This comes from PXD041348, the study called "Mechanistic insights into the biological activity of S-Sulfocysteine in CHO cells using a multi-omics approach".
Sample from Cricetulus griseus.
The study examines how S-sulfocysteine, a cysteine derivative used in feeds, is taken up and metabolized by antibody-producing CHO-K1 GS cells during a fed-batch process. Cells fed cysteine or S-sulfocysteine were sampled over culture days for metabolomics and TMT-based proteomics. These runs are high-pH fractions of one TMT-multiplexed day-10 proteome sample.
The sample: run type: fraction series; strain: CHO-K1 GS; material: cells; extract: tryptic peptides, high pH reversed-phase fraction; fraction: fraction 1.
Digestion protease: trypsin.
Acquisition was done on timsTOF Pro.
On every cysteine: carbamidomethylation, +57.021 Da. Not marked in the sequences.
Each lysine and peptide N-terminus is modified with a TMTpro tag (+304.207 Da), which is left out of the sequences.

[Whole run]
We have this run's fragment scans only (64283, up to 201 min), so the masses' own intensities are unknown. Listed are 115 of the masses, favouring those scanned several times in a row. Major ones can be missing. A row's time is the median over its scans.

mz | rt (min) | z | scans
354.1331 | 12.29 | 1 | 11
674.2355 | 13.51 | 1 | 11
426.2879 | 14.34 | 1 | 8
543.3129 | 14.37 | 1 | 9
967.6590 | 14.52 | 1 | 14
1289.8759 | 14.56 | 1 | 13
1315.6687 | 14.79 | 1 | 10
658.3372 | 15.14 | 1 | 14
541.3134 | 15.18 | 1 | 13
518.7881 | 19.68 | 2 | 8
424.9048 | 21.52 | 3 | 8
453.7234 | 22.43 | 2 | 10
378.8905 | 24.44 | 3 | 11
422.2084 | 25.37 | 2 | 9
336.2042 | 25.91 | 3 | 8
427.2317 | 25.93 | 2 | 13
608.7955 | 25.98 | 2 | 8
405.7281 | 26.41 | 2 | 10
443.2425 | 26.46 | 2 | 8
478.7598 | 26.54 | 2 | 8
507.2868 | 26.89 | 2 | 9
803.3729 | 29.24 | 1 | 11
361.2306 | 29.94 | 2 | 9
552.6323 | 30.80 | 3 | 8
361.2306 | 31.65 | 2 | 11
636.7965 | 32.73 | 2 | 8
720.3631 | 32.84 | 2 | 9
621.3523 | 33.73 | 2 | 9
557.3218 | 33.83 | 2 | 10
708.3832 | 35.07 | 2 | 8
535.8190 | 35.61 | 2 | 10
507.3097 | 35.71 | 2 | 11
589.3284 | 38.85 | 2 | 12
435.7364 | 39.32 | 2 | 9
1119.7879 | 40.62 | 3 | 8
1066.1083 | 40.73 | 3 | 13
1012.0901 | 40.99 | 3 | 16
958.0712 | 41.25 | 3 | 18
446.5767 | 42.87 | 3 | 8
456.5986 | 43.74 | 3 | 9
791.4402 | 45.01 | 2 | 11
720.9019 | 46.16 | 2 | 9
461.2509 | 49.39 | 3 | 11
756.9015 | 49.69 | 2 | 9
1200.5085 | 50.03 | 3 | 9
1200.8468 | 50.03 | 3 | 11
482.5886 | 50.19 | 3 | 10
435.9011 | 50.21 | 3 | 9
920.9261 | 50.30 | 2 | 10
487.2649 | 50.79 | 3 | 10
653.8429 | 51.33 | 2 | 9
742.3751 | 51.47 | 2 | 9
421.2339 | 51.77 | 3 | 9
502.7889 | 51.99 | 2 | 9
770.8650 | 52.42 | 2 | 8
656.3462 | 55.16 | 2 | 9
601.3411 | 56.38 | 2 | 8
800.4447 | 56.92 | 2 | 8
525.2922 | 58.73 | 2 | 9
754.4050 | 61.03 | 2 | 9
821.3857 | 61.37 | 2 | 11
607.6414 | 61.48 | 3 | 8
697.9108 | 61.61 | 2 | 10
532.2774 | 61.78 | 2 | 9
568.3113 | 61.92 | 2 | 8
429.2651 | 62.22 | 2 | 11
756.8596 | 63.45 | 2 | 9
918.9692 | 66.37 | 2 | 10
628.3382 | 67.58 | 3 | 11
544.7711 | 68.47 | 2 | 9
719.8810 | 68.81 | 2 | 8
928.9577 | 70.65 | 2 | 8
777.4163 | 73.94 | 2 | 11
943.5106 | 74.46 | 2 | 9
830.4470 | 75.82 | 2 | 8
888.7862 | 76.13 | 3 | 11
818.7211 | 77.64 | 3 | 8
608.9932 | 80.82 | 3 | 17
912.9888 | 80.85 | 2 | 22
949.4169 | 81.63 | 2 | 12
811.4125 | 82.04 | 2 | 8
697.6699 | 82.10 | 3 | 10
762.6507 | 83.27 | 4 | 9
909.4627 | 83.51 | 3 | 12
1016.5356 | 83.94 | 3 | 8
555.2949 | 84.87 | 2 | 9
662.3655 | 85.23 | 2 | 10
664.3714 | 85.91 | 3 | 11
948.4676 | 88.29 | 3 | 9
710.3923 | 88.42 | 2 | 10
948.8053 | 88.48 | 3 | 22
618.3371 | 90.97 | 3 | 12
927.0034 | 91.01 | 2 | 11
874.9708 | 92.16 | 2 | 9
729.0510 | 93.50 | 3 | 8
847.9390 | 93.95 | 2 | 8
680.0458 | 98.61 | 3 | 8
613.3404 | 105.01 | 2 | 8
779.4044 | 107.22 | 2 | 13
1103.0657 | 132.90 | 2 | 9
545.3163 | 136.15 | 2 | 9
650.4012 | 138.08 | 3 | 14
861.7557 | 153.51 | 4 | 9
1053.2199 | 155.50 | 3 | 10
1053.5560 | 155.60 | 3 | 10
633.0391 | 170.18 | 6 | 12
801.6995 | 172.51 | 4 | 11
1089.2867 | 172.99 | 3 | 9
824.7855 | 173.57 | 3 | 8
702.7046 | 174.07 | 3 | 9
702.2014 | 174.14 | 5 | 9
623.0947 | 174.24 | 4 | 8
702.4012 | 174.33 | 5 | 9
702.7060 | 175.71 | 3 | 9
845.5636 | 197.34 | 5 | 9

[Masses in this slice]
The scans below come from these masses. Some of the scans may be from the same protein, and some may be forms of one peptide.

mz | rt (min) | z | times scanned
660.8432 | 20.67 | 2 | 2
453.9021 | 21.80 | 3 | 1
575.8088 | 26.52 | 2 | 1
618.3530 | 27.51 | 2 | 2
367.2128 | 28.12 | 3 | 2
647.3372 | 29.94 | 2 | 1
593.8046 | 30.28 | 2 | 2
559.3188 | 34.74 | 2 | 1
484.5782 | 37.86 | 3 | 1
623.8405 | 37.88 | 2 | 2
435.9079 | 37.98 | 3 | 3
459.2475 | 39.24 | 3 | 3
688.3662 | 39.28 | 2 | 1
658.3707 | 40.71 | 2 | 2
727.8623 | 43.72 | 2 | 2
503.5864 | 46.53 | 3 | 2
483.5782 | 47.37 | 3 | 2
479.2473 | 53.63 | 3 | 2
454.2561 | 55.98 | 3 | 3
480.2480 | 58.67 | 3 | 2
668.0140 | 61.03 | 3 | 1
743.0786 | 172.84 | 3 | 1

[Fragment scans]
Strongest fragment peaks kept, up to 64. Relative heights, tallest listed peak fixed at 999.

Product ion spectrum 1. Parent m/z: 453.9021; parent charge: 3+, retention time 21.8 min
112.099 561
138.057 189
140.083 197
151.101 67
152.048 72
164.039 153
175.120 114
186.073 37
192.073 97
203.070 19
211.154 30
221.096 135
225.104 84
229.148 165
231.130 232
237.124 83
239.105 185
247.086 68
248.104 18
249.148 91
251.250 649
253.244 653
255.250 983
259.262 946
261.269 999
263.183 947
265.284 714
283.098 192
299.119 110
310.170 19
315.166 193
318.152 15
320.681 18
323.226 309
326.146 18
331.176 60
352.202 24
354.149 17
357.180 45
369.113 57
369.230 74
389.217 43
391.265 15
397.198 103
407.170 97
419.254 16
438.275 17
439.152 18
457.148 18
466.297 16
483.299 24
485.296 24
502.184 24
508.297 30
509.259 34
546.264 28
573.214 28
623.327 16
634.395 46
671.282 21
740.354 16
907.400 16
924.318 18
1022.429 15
Explained peaks: 175.120 is y1 | 320.681 is y5++ | 352.202 is y3-NH3 | 369.230 is y3 | 391.265 is a1 | 419.254 is b1 | 508.297 is y4-NH3 | 623.327 is y5-NH3
Assignment: NADDDRPPR
Conf.: 0.90
Source protein: Eukaryotic translation initiation factor 3 subunit A (Eif3a, A0A8C2LEX6)

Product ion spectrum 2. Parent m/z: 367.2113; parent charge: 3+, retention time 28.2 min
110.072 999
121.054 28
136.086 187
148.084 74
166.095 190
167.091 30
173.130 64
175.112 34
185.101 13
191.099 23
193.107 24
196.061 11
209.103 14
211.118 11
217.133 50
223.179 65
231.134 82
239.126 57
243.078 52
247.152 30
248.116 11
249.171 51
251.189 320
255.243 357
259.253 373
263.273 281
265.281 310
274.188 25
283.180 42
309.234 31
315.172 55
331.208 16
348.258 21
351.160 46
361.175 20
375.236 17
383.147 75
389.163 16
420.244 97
Explained peaks: 110.072 is imm H | 274.188 is y2 | 375.236 is y3 | 420.244 is b1
Assignment: DPAHTVR
Conf.: 0.85
Alternative assignments: another sequence or form - 0.15
Source protein: Pumilio homolog 3 (Pum3, A0A9J7GRI4)

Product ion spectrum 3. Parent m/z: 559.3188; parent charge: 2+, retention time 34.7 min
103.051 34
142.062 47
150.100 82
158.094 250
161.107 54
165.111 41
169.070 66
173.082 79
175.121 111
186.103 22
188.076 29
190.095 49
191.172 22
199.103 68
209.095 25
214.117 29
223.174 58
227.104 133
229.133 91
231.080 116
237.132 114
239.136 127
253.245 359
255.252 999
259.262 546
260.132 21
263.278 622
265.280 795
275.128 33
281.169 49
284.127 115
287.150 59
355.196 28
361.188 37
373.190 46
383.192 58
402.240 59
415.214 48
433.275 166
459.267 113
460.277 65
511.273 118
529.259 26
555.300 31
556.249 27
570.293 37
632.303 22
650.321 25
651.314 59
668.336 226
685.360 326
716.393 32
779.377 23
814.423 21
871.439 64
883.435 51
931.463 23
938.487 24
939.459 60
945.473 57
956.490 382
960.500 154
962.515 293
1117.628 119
Explained peaks: 158.094 is y1-NH3 | 175.121 is y1 | 229.133 is y2-NH3 | 402.240 is y4 | 433.275 is b1 | 459.267 is y5 | 570.293 is y6-H2O | 668.336 is y7-NH3 | 685.360 is y7 | 716.393 is b4 | 1117.628 is p
Assignment: QPEGVGAR
Conf.: 0.95
Source protein: Pirin (Pir, A0A061HUL9)

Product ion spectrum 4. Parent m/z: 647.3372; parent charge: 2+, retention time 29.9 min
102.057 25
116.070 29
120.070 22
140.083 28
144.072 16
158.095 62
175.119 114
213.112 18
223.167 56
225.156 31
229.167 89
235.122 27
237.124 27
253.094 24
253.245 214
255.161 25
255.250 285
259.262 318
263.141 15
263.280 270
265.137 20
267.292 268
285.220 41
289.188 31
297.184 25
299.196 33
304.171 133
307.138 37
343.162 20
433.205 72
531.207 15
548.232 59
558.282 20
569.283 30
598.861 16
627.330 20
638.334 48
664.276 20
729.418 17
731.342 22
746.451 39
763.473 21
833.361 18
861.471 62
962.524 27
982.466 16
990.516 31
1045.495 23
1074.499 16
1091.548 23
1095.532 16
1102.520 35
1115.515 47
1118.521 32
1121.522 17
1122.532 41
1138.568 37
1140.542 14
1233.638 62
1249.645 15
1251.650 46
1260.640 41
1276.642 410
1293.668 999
Explained peaks: 158.095 is y1-NH3 | 175.119 is y1 | 433.205 is y3 | 531.207 is y4-NH3 | 548.232 is y4 | 638.334 is p-H2O++ | 729.418 is b4-NH3 | 746.451 is b4 | 833.361 is y7 | 861.471 is b5 | 962.524 is a6 | 990.516 is b6 | 1293.668 is p
Assignment: RLGDDEER
Conf.: 0.85
Alternative assignments: another sequence or form - 0.15
Source protein: Eukaryotic translation initiation factor 3 subunit A (Eif3a, A0A8C2LEX6)

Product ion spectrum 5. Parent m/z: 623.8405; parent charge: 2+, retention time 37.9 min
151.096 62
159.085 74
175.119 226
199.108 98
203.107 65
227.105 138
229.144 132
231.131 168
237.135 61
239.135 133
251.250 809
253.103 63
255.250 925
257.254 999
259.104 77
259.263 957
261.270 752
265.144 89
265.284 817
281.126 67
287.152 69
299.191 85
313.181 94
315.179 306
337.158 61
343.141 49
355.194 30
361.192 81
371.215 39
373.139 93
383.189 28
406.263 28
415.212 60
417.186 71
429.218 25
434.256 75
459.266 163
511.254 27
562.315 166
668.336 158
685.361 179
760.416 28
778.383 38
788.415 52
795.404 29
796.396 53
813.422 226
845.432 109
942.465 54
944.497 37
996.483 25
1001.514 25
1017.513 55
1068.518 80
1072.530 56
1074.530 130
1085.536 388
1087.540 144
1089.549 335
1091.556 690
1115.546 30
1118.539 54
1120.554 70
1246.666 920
Relative to scan 3, this peptide measures about 129.04 Da heavier. The peaks in common include scan 3's y1, y5 and y7. Moved by the same mass: scan 3's b1 to 562.315 (b2 here), b4 to 845.432 (b5 here).
Explained peaks: 175.119 is y1 | 406.263 is a1 | 434.256 is b1 | 459.266 is y5 | 562.315 is b2 | 668.336 is y7-NH3 | 685.361 is y7 | 760.416 is a4 | 788.415 is b4 | 795.404 is y8-H2O | 796.396 is y8-NH3 | 813.422 is y8 | 845.432 is b5 | 944.497 is b6 | 1001.514 is b7 | 1246.666 is p
Assignment: EQPEGVGAR
Conf.: 0.90
Source protein: Pirin (Pir, A0A061HUL9)

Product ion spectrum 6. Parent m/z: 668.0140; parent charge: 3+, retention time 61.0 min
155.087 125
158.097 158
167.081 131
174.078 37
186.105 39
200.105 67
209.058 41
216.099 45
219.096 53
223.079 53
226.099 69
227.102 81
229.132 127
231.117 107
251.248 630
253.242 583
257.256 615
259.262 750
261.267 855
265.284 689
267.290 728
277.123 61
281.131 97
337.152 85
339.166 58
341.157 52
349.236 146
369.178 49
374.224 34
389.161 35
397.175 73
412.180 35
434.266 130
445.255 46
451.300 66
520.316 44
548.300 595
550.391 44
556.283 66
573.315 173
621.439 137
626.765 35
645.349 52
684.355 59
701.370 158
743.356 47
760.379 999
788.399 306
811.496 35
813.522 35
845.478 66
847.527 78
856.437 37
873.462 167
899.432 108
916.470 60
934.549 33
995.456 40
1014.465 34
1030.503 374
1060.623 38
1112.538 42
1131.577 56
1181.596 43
Explained peaks: 229.132 is y2-NH3 | 445.255 is y4 | 548.300 is b2 | 556.283 is y5-NH3 | 573.315 is y5 | 645.349 is b3 | 701.370 is y6 | 743.356 is b4-NH3 | 760.379 is b4 | 788.399 is y7 | 856.437 is b5-NH3 | 873.462 is b5 | 899.432 is y8-NH3 | 916.470 is y8 | 1030.503 is y9 | 1112.538 is y10-NH3
Assignment: ENPDIVNQSQQAQAR
Conf.: 0.99
Source protein: E3 ubiquitin-protein ligase ARIH2 (Arih2, A0A9J7FZA1)

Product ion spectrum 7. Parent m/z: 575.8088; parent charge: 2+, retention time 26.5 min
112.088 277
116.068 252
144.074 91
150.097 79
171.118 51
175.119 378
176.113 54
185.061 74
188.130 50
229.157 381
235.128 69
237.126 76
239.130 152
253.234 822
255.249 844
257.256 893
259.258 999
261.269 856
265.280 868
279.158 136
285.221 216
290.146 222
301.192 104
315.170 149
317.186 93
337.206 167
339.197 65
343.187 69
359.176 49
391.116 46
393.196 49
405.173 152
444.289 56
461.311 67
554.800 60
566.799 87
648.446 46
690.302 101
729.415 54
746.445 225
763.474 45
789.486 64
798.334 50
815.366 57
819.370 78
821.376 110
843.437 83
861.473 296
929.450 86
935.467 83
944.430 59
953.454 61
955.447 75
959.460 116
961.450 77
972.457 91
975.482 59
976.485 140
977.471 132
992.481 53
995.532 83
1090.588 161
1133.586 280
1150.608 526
Explained peaks: 112.088 is imm R-NH3 | 175.119 is y1 | 290.146 is y2 | 405.173 is y3 | 461.311 is b1 | 566.799 is p-H2O++ | 690.302 is y6 | 729.415 is b4-NH3 | 746.445 is b4 | 861.473 is b5 | 959.460 is b6-NH3 | 976.485 is b6 | 1150.608 is p
Assignment: RIGDDDR
Conf.: 0.30
Alternative assignments: another sequence or form - 0.70

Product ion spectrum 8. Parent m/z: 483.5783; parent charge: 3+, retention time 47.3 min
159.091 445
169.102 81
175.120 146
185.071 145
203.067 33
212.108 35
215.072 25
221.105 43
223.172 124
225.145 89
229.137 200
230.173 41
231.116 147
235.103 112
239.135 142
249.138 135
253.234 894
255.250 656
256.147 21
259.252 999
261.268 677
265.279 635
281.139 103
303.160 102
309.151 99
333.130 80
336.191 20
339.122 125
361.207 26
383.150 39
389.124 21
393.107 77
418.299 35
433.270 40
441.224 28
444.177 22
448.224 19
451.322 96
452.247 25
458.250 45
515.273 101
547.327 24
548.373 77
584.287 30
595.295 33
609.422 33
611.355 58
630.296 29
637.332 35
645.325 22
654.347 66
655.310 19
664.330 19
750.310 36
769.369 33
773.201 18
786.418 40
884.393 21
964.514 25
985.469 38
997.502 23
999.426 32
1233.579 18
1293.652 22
Explained peaks: 159.091 is imm W | 175.120 is y1 | 336.191 is y5++ | 433.270 is b2 | 441.224 is y3-NH3 | 458.250 is y3 | 515.273 is y4 | 645.325 is b4-H2O | 654.347 is y5-NH3 | 769.369 is y6-NH3 | 884.393 is y7-NH3 | 999.426 is y8-NH3
Assignment: GADDDRGPWR
Conf.: 0.90
Source protein: Eukaryotic translation initiation factor 3 subunit A (Eif3a, A0A8C2LEX6)

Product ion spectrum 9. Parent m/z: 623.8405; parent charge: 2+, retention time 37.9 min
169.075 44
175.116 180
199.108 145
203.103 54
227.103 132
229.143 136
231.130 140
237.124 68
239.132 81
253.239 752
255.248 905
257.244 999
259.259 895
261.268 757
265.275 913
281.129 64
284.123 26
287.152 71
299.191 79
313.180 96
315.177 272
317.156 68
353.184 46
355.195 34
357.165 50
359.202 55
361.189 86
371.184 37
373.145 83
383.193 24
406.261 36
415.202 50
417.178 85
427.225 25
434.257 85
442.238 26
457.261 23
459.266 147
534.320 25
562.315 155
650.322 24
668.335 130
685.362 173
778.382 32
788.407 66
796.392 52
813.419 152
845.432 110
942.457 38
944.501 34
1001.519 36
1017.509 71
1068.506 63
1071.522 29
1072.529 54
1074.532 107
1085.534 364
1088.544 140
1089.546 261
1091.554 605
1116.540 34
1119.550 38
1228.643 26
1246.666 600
Same precursor as scan 5 and at about the same time. Shared peaks include that scan's b4, b5, b6, b7, y1, y5, y7 and y8.
Explained peaks: 175.116 is y1 | 406.261 is a1 | 434.257 is b1 | 442.238 is y5-NH3 | 459.266 is y5 | 534.320 is a2 | 562.315 is b2 | 668.335 is y7-NH3 | 685.362 is y7 | 788.407 is b4 | 796.392 is y8-NH3 | 813.419 is y8 | 845.432 is b5 | 944.501 is b6 | 1001.519 is b7 | 1246.666 is p
Assignment: EQPEGVGAR
Conf.: 0.90
Source protein: Pirin (Pir, A0A061HUL9)

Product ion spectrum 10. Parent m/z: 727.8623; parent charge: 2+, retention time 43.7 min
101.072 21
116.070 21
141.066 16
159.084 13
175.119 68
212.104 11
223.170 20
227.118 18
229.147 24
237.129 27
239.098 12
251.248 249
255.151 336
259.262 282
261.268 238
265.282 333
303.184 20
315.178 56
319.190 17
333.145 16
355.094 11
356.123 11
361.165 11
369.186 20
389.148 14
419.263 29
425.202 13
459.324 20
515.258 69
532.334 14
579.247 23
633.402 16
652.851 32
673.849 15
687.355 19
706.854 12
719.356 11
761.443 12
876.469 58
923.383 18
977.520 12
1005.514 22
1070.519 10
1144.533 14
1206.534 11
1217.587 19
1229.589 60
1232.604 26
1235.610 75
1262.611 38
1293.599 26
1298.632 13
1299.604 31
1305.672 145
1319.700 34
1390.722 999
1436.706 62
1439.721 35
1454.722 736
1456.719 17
Explained peaks: 175.119 is y1 | 419.263 is b1 | 515.258 is y4-CH4SO | 532.334 is b2 | 579.247 is y4 | 719.356 is p-NH3++ | 761.443 is b4 | 876.469 is b5 | 923.383 is y7 | 977.520 is a6 | 1005.514 is b6 | 1262.611 is b8-H2O | 1454.722 is p
Assignment: NLTQDEM(ox)QR
Conf.: 0.90
Source protein: Eukaryotic translation initiation factor 3 subunit A (Eif3a, A0A8C2LEX6)

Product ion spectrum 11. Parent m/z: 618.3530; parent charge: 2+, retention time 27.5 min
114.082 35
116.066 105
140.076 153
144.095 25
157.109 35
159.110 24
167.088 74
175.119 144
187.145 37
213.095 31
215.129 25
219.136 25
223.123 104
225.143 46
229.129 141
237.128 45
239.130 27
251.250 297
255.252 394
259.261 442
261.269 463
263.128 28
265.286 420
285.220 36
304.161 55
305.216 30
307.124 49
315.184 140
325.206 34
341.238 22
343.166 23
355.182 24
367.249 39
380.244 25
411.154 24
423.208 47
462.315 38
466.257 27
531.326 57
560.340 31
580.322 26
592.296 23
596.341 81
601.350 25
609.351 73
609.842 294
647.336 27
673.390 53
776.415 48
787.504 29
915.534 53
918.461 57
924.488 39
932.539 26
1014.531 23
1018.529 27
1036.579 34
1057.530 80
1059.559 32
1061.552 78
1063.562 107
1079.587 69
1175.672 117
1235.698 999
Explained peaks: 157.109 is y1-H2O | 175.119 is y1 | 304.161 is y2 | 305.216 is cleaved tag | 609.351 is p-H2O++ | 609.842 is p-NH3++ | 647.336 is y5 | 673.390 is b3-NH3 | 915.534 is b5-NH3 | 932.539 is b5 | 1235.698 is p
Assignment: RQTIEER
Conf.: 0.90
Source protein: Eukaryotic translation initiation factor 3 subunit A (Eif3a, A0A8C2LEX6)

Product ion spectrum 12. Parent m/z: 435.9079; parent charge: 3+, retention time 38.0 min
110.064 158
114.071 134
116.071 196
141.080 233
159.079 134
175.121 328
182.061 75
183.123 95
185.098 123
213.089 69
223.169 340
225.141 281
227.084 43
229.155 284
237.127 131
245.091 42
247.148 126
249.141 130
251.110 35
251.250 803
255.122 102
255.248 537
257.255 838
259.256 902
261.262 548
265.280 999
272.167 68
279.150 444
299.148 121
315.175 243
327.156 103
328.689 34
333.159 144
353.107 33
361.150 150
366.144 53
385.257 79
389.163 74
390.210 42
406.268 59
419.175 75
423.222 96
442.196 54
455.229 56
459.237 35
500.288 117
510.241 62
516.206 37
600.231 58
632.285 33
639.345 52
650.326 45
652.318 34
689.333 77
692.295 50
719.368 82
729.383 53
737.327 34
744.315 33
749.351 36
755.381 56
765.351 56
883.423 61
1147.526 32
Explained peaks: 175.121 is y1 | 272.167 is y2 | 328.689 is y5++ | 385.257 is y3 | 406.268 is b1 | 500.288 is y4 | 639.345 is y5-NH3 | 650.326 is b3 | 883.423 is y7-NH3
Assignment: TEDRDLPR
Conf.: 0.90
Source protein: Eukaryotic translation initiation factor 3 subunit A (Eif3a, A0A8C2LEX6)

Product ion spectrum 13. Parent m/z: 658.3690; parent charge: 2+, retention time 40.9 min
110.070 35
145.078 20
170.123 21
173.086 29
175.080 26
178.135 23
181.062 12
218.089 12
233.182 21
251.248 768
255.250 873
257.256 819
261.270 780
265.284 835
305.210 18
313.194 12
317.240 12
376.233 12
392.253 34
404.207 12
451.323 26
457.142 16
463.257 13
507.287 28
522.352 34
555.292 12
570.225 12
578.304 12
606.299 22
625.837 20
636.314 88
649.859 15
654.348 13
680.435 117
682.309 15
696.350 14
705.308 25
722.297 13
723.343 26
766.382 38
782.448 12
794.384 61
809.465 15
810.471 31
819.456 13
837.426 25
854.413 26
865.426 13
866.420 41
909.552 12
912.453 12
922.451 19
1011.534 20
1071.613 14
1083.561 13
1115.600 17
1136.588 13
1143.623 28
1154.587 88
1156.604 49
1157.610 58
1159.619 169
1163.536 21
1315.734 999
Explained peaks: 392.253 is b1 | 451.323 is y1 | 522.352 is y2 | 636.314 is b3 | 649.859 is p-NH3++ | 680.435 is y4 | 723.343 is b4 | 794.384 is b5 | 809.465 is y5 | 837.426 is a6 | 865.426 is b6 | 1315.734 is p
Assignment: SDESAAK
Conf.: 0.90
Source protein: Pumilio homolog 3 (Pum3, A0A9J7GRI4)

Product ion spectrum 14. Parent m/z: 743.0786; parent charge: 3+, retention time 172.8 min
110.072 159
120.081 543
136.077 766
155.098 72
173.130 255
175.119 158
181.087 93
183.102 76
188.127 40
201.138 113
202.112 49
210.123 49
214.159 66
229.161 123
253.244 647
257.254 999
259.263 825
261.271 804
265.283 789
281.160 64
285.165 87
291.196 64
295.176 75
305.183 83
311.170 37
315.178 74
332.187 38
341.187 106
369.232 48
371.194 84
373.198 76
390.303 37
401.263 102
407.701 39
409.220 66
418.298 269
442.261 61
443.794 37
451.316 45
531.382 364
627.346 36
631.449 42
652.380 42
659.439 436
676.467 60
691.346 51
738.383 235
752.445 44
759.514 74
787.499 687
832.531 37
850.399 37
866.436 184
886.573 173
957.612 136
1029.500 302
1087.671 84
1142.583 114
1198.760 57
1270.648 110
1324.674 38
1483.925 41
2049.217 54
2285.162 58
Explained peaks: 120.081 is imm F | 136.077 is imm Y | 175.119 is y1 | 390.303 is a1 | 409.220 is y3 | 418.298 is b1 | 531.382 is b2 | 631.449 is a3 | 659.439 is b3 | 738.383 is y6 | 787.499 is b4 | 866.436 is y7 | 886.573 is b5 | 957.612 is b6 | 1029.500 is y8 | 1142.583 is y9 | 1270.648 is y10
Assignment: LLQQVAQIYQSIEFSR
Conf.: 0.90
Source protein: Eukaryotic translation initiation factor 3 subunit A (Eif3a, A0A8C2LEX6)

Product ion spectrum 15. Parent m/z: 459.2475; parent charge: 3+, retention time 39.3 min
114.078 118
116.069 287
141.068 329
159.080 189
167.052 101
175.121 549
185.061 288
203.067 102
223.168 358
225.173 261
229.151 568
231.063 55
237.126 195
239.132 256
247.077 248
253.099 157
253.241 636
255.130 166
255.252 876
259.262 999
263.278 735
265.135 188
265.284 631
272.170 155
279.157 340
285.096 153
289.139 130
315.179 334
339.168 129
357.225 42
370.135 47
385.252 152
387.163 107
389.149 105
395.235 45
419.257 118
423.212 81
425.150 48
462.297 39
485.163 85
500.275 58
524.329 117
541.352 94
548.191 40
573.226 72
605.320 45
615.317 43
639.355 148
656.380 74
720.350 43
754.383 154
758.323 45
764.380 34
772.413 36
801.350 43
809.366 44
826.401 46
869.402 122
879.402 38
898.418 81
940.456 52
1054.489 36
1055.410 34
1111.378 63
Explained peaks: 175.121 is y1 | 272.170 is y2 | 385.252 is y3 | 419.257 is b1 | 462.297 is a2 | 524.329 is y4-NH3 | 541.352 is y4 | 605.320 is b3 | 639.355 is y5-NH3 | 656.380 is y5 | 720.350 is b4 | 754.383 is y6-NH3 | 869.402 is y7-NH3 | 940.456 is y8-NH3
Assignment: NADDDRIPR
Conf.: 0.99
Source protein: Eukaryotic translation initiation factor 3 subunit A (Eif3a, A0A8C2LEX6)

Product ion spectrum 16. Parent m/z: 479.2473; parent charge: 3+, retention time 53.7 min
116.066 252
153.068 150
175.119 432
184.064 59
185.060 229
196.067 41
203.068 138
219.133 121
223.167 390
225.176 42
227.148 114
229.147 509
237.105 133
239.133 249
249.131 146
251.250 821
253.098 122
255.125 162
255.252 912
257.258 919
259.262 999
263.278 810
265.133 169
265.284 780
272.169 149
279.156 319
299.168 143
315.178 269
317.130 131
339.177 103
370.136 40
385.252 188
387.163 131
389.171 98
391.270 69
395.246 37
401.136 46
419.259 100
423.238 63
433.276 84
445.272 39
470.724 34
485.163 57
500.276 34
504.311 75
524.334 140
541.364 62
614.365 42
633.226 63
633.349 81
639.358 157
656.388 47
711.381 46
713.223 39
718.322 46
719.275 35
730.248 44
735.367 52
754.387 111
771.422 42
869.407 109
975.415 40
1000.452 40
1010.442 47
Explained peaks: 175.119 is y1 | 272.169 is y2 | 385.252 is y3 | 391.270 is a1 | 419.259 is b1 | 524.334 is y4-NH3 | 541.364 is y4 | 639.358 is y5-NH3 | 656.388 is y5 | 754.387 is y6-NH3 | 771.422 is y6 | 869.407 is y7-NH3 | 1000.452 is y8-NH3
Assignment: NMDDDRIPR
Conf.: 0.90
Source protein: Eukaryotic translation initiation factor 3 subunit A (Eif3a, A0A8C2LEX6)

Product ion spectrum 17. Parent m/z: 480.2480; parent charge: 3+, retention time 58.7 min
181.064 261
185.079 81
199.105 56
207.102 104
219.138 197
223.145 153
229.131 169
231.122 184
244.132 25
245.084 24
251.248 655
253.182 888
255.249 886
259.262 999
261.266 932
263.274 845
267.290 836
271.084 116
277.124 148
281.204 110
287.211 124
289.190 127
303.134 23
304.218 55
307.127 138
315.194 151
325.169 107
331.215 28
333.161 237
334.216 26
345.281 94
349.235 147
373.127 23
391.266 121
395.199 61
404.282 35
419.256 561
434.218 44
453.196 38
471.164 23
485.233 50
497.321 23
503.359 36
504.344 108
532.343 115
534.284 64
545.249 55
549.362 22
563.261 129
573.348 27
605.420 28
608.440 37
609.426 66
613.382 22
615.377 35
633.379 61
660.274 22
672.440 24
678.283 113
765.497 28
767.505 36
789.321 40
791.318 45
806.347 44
Against scan 10, the neutral mass is about 15.99 Da lighter. Recurring here: that scan's b1 and b2. Moved by the same mass: scan 10's y4 to 563.261.
Explained peaks: 303.134 is y7+++ | 391.266 is a1 | 419.256 is b1 | 434.218 is y3 | 504.344 is a2 | 532.343 is b2 | 545.249 is y4-H2O | 563.261 is y4 | 615.377 is b3-H2O | 633.379 is b3 | 660.274 is y5-H2O | 678.283 is y5 | 789.321 is y6-NH3 | 806.347 is y6
Assignment: NLTQDEMQR
Conf.: 0.90
Source protein: Eukaryotic translation initiation factor 3 subunit A (Eif3a, A0A8C2LEX6)

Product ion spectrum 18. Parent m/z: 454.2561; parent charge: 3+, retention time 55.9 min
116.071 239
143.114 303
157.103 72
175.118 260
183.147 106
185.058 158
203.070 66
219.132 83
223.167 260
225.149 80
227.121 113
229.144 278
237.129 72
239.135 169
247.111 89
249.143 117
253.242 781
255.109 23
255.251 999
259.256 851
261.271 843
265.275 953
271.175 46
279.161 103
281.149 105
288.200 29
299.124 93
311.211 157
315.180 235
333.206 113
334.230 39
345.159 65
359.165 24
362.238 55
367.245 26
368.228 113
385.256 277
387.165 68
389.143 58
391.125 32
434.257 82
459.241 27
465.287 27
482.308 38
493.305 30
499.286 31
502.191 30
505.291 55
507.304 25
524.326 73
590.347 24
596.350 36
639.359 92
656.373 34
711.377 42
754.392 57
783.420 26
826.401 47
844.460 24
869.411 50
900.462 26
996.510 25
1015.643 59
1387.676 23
Explained peaks: 175.118 is y1 | 271.175 is y2-NH3 | 288.200 is y2 | 362.238 is b1 | 367.245 is y3-H2O | 368.228 is y3-NH3 | 385.256 is y3 | 524.326 is y4-NH3 | 590.347 is b3 | 639.359 is y5-NH3 | 656.373 is y5 | 754.392 is y6-NH3 | 869.411 is y7-NH3
Assignment: GLDDDRPLR
Conf.: 0.90
Source protein: Eukaryotic translation initiation factor 3 subunit A (Eif3a, A0A8C2LEX6)

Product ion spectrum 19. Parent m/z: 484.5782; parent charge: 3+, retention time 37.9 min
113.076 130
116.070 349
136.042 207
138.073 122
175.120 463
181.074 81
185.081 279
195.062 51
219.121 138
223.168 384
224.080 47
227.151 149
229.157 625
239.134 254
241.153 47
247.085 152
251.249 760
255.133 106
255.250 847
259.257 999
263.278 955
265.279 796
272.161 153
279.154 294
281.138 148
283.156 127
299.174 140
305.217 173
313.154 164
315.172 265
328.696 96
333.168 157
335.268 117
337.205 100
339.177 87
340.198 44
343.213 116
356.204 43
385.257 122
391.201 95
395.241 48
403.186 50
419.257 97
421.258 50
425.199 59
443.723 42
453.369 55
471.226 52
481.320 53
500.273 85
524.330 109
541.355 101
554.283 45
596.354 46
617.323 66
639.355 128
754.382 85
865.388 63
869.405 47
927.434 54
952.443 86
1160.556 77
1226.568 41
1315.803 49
Relative to scan 16, the neutral mass is about 15.99 Da heavier. The peaks in common include that scan's b1, y1, y3 and y4.
Explained peaks: 175.120 is y1 | 305.217 is cleaved tag | 328.696 is y5++ | 385.257 is y3 | 419.257 is b1 | 443.723 is y7++ | 524.330 is y4-NH3 | 541.355 is y4 | 617.323 is b3-CH4SO | 639.355 is y5-NH3 | 754.382 is y6-NH3 | 869.405 is y7-NH3
Assignment: NM(ox)DDDRIPR
Conf.: 0.90
Source protein: Eukaryotic translation initiation factor 3 subunit A (Eif3a, A0A8C2LEX6)

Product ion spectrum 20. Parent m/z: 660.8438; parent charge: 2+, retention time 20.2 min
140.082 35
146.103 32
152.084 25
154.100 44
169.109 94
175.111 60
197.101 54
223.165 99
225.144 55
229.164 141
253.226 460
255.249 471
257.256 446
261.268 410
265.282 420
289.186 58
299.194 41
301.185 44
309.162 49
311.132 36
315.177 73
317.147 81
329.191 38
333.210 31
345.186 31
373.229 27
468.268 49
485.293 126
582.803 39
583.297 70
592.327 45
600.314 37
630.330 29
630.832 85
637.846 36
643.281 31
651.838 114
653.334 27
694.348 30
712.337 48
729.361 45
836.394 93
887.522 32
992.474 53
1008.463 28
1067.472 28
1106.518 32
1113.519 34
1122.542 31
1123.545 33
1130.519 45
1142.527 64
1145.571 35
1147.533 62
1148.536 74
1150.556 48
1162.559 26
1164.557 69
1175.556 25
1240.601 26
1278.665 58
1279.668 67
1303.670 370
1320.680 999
Explained peaks: 329.191 is y3 | 468.268 is y4-NH3 | 485.293 is y4 | 583.297 is y5-NH3 | 592.327 is b3 | 600.314 is y5 | 651.838 is p-H2O++ | 712.337 is y6-NH3 | 729.361 is y6 | 836.394 is b5 | 1320.680 is p
Assignment: TADEDRGPR
Conf.: 0.90
Source protein: Eukaryotic translation initiation factor 3 subunit A (Eif3a, A0A8C2LEX6)

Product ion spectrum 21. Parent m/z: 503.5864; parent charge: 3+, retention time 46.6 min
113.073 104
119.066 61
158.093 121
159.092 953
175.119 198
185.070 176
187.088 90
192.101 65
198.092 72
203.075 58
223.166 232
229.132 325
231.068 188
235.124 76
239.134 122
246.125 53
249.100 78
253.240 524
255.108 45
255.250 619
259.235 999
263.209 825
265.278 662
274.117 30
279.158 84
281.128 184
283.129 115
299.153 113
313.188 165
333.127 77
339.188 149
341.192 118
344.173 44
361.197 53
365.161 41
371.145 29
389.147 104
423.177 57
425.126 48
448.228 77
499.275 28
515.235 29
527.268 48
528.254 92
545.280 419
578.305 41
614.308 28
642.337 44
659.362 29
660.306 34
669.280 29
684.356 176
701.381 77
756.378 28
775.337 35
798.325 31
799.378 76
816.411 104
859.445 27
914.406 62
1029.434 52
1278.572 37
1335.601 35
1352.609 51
Explained peaks: 158.093 is y1-NH3 | 159.092 is imm W | 175.119 is y1 | 341.192 is internal RPS | 344.173 is y2-NH3 | 361.197 is y2 | 448.228 is y3 | 527.268 is y4-H2O | 528.254 is y4-NH3 | 545.280 is y4 | 578.305 is b3 | 684.356 is y5-NH3 | 701.381 is y5 | 799.378 is y6-NH3 | 816.411 is y6 | 914.406 is y7-NH3 | 1029.434 is y8-NH3
Assignment: GTDDDRPSWR
Conf.: 0.99
Source protein: Eukaryotic translation initiation factor 3 subunit A (Eif3a, A0A8C2LEX6)

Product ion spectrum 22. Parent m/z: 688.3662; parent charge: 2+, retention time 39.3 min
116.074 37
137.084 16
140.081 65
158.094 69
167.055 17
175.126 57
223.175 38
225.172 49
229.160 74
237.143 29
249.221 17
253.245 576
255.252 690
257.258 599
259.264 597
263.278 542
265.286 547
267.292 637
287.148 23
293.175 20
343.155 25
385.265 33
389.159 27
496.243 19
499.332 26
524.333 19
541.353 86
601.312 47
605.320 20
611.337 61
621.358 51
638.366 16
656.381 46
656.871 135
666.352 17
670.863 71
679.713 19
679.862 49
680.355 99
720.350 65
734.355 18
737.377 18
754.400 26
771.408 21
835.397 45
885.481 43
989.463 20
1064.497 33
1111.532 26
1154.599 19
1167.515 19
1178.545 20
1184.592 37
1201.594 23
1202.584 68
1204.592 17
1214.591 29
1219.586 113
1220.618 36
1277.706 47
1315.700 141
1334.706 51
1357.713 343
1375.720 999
Same neutral mass as scan 15, at another charge and at about the same time. Shared peaks include scan 15's b3, b4, y4 and y5.
Explained peaks: 158.094 is y1-NH3 | 496.243 is b6++ | 524.333 is y4-NH3 | 541.353 is y4 | 601.312 is b8++ | 605.320 is b3 | 638.366 is y5-H2O | 656.381 is y5 | 679.862 is p-NH3++ | 720.350 is b4 | 771.408 is y6 | 1184.592 is b8-NH3 | 1201.594 is b8 | 1375.720 is p
Assignment: NADDDRIPR
Conf.: 0.90
Source protein: Eukaryotic translation initiation factor 3 subunit A (Eif3a, A0A8C2LEX6)

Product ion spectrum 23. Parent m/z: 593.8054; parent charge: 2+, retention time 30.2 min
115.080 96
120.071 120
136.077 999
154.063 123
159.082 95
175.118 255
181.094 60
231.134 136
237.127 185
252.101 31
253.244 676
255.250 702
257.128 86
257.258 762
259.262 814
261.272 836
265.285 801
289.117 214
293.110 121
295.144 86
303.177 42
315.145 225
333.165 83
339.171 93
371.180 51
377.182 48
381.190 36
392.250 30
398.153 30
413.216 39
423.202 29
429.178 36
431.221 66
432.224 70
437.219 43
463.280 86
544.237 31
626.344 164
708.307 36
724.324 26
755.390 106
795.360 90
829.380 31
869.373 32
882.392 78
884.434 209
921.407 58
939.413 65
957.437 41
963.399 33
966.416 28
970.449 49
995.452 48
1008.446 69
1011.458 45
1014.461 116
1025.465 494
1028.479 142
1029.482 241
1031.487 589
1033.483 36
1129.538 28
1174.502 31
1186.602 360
Explained peaks: 136.077 is imm Y | 175.118 is y1 | 303.177 is y2 | 392.250 is b1 | 432.224 is y3 | 463.280 is b2 | 544.237 is y4-NH3 | 626.344 is b3 | 724.324 is y5 | 755.390 is b4 | 795.360 is y6 | 884.434 is b5 | 995.452 is b6-NH3 | 1186.602 is p
Assignment: SAYEEQR
Conf.: 0.99
Source protein: Eukaryotic translation initiation factor 3 subunit A (Eif3a, A0A8C2LEX6)

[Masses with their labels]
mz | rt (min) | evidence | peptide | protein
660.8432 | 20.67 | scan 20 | TADEDRGPR | Eif3a
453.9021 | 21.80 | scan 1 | NADDDRPPR | Eif3a
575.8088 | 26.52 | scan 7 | RIGDDDR (only a guess) | -
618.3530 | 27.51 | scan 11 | RQTIEER | Eif3a
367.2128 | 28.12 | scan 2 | DPAHTVR | Pum3
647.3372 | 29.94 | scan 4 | RLGDDEER | Eif3a
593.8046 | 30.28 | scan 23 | SAYEEQR | Eif3a
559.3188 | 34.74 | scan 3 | QPEGVGAR | Pir
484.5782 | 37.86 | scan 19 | NM(ox)DDDRIPR | Eif3a
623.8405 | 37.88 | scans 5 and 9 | EQPEGVGAR | Pir
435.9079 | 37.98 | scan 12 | TEDRDLPR | Eif3a
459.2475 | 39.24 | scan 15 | NADDDRIPR | Eif3a
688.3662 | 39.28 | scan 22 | NADDDRIPR | Eif3a
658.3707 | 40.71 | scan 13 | SDESAAK | Pum3
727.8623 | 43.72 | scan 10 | NLTQDEM(ox)QR | Eif3a
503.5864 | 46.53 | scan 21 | GTDDDRPSWR | Eif3a
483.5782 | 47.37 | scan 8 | GADDDRGPWR | Eif3a
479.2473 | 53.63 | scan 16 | NMDDDRIPR | Eif3a
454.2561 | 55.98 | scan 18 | GLDDDRPLR | Eif3a
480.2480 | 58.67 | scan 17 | NLTQDEMQR | Eif3a
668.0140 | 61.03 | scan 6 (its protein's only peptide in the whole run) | ENPDIVNQSQQAQAR | Arih2 (rests on one peptide)
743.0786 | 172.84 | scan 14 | LLQQVAQIYQSIEFSR | Eif3a

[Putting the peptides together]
- Scans 1, 4, 8, 10, 11, 12, 14, 15, 16, 17, 18, 19, 20, 21, 22 and 23: 13 peptides of Eukaryotic translation initiation factor 3 subunit A (Eif3a, A0A8C2LEX6). These scans cover residues 309-317, 439-454, 572-578, 712-718, 939-946, 981-999, 1021-1029, 1051-1059, 1112-1120, 1122-1140 and 1304-1311 of its 1361 residues.
- Scans 2 and 13: 2 peptides of Pumilio homolog 3 (Pum3, A0A9J7GRI4). These scans cover residues 114-120 and 464-470 of its 662 residues.
- Scans 3, 5 and 9: 2 peptides of Pirin (Pir, A0A061HUL9). These scans cover residues 15-23 of its 290 residues.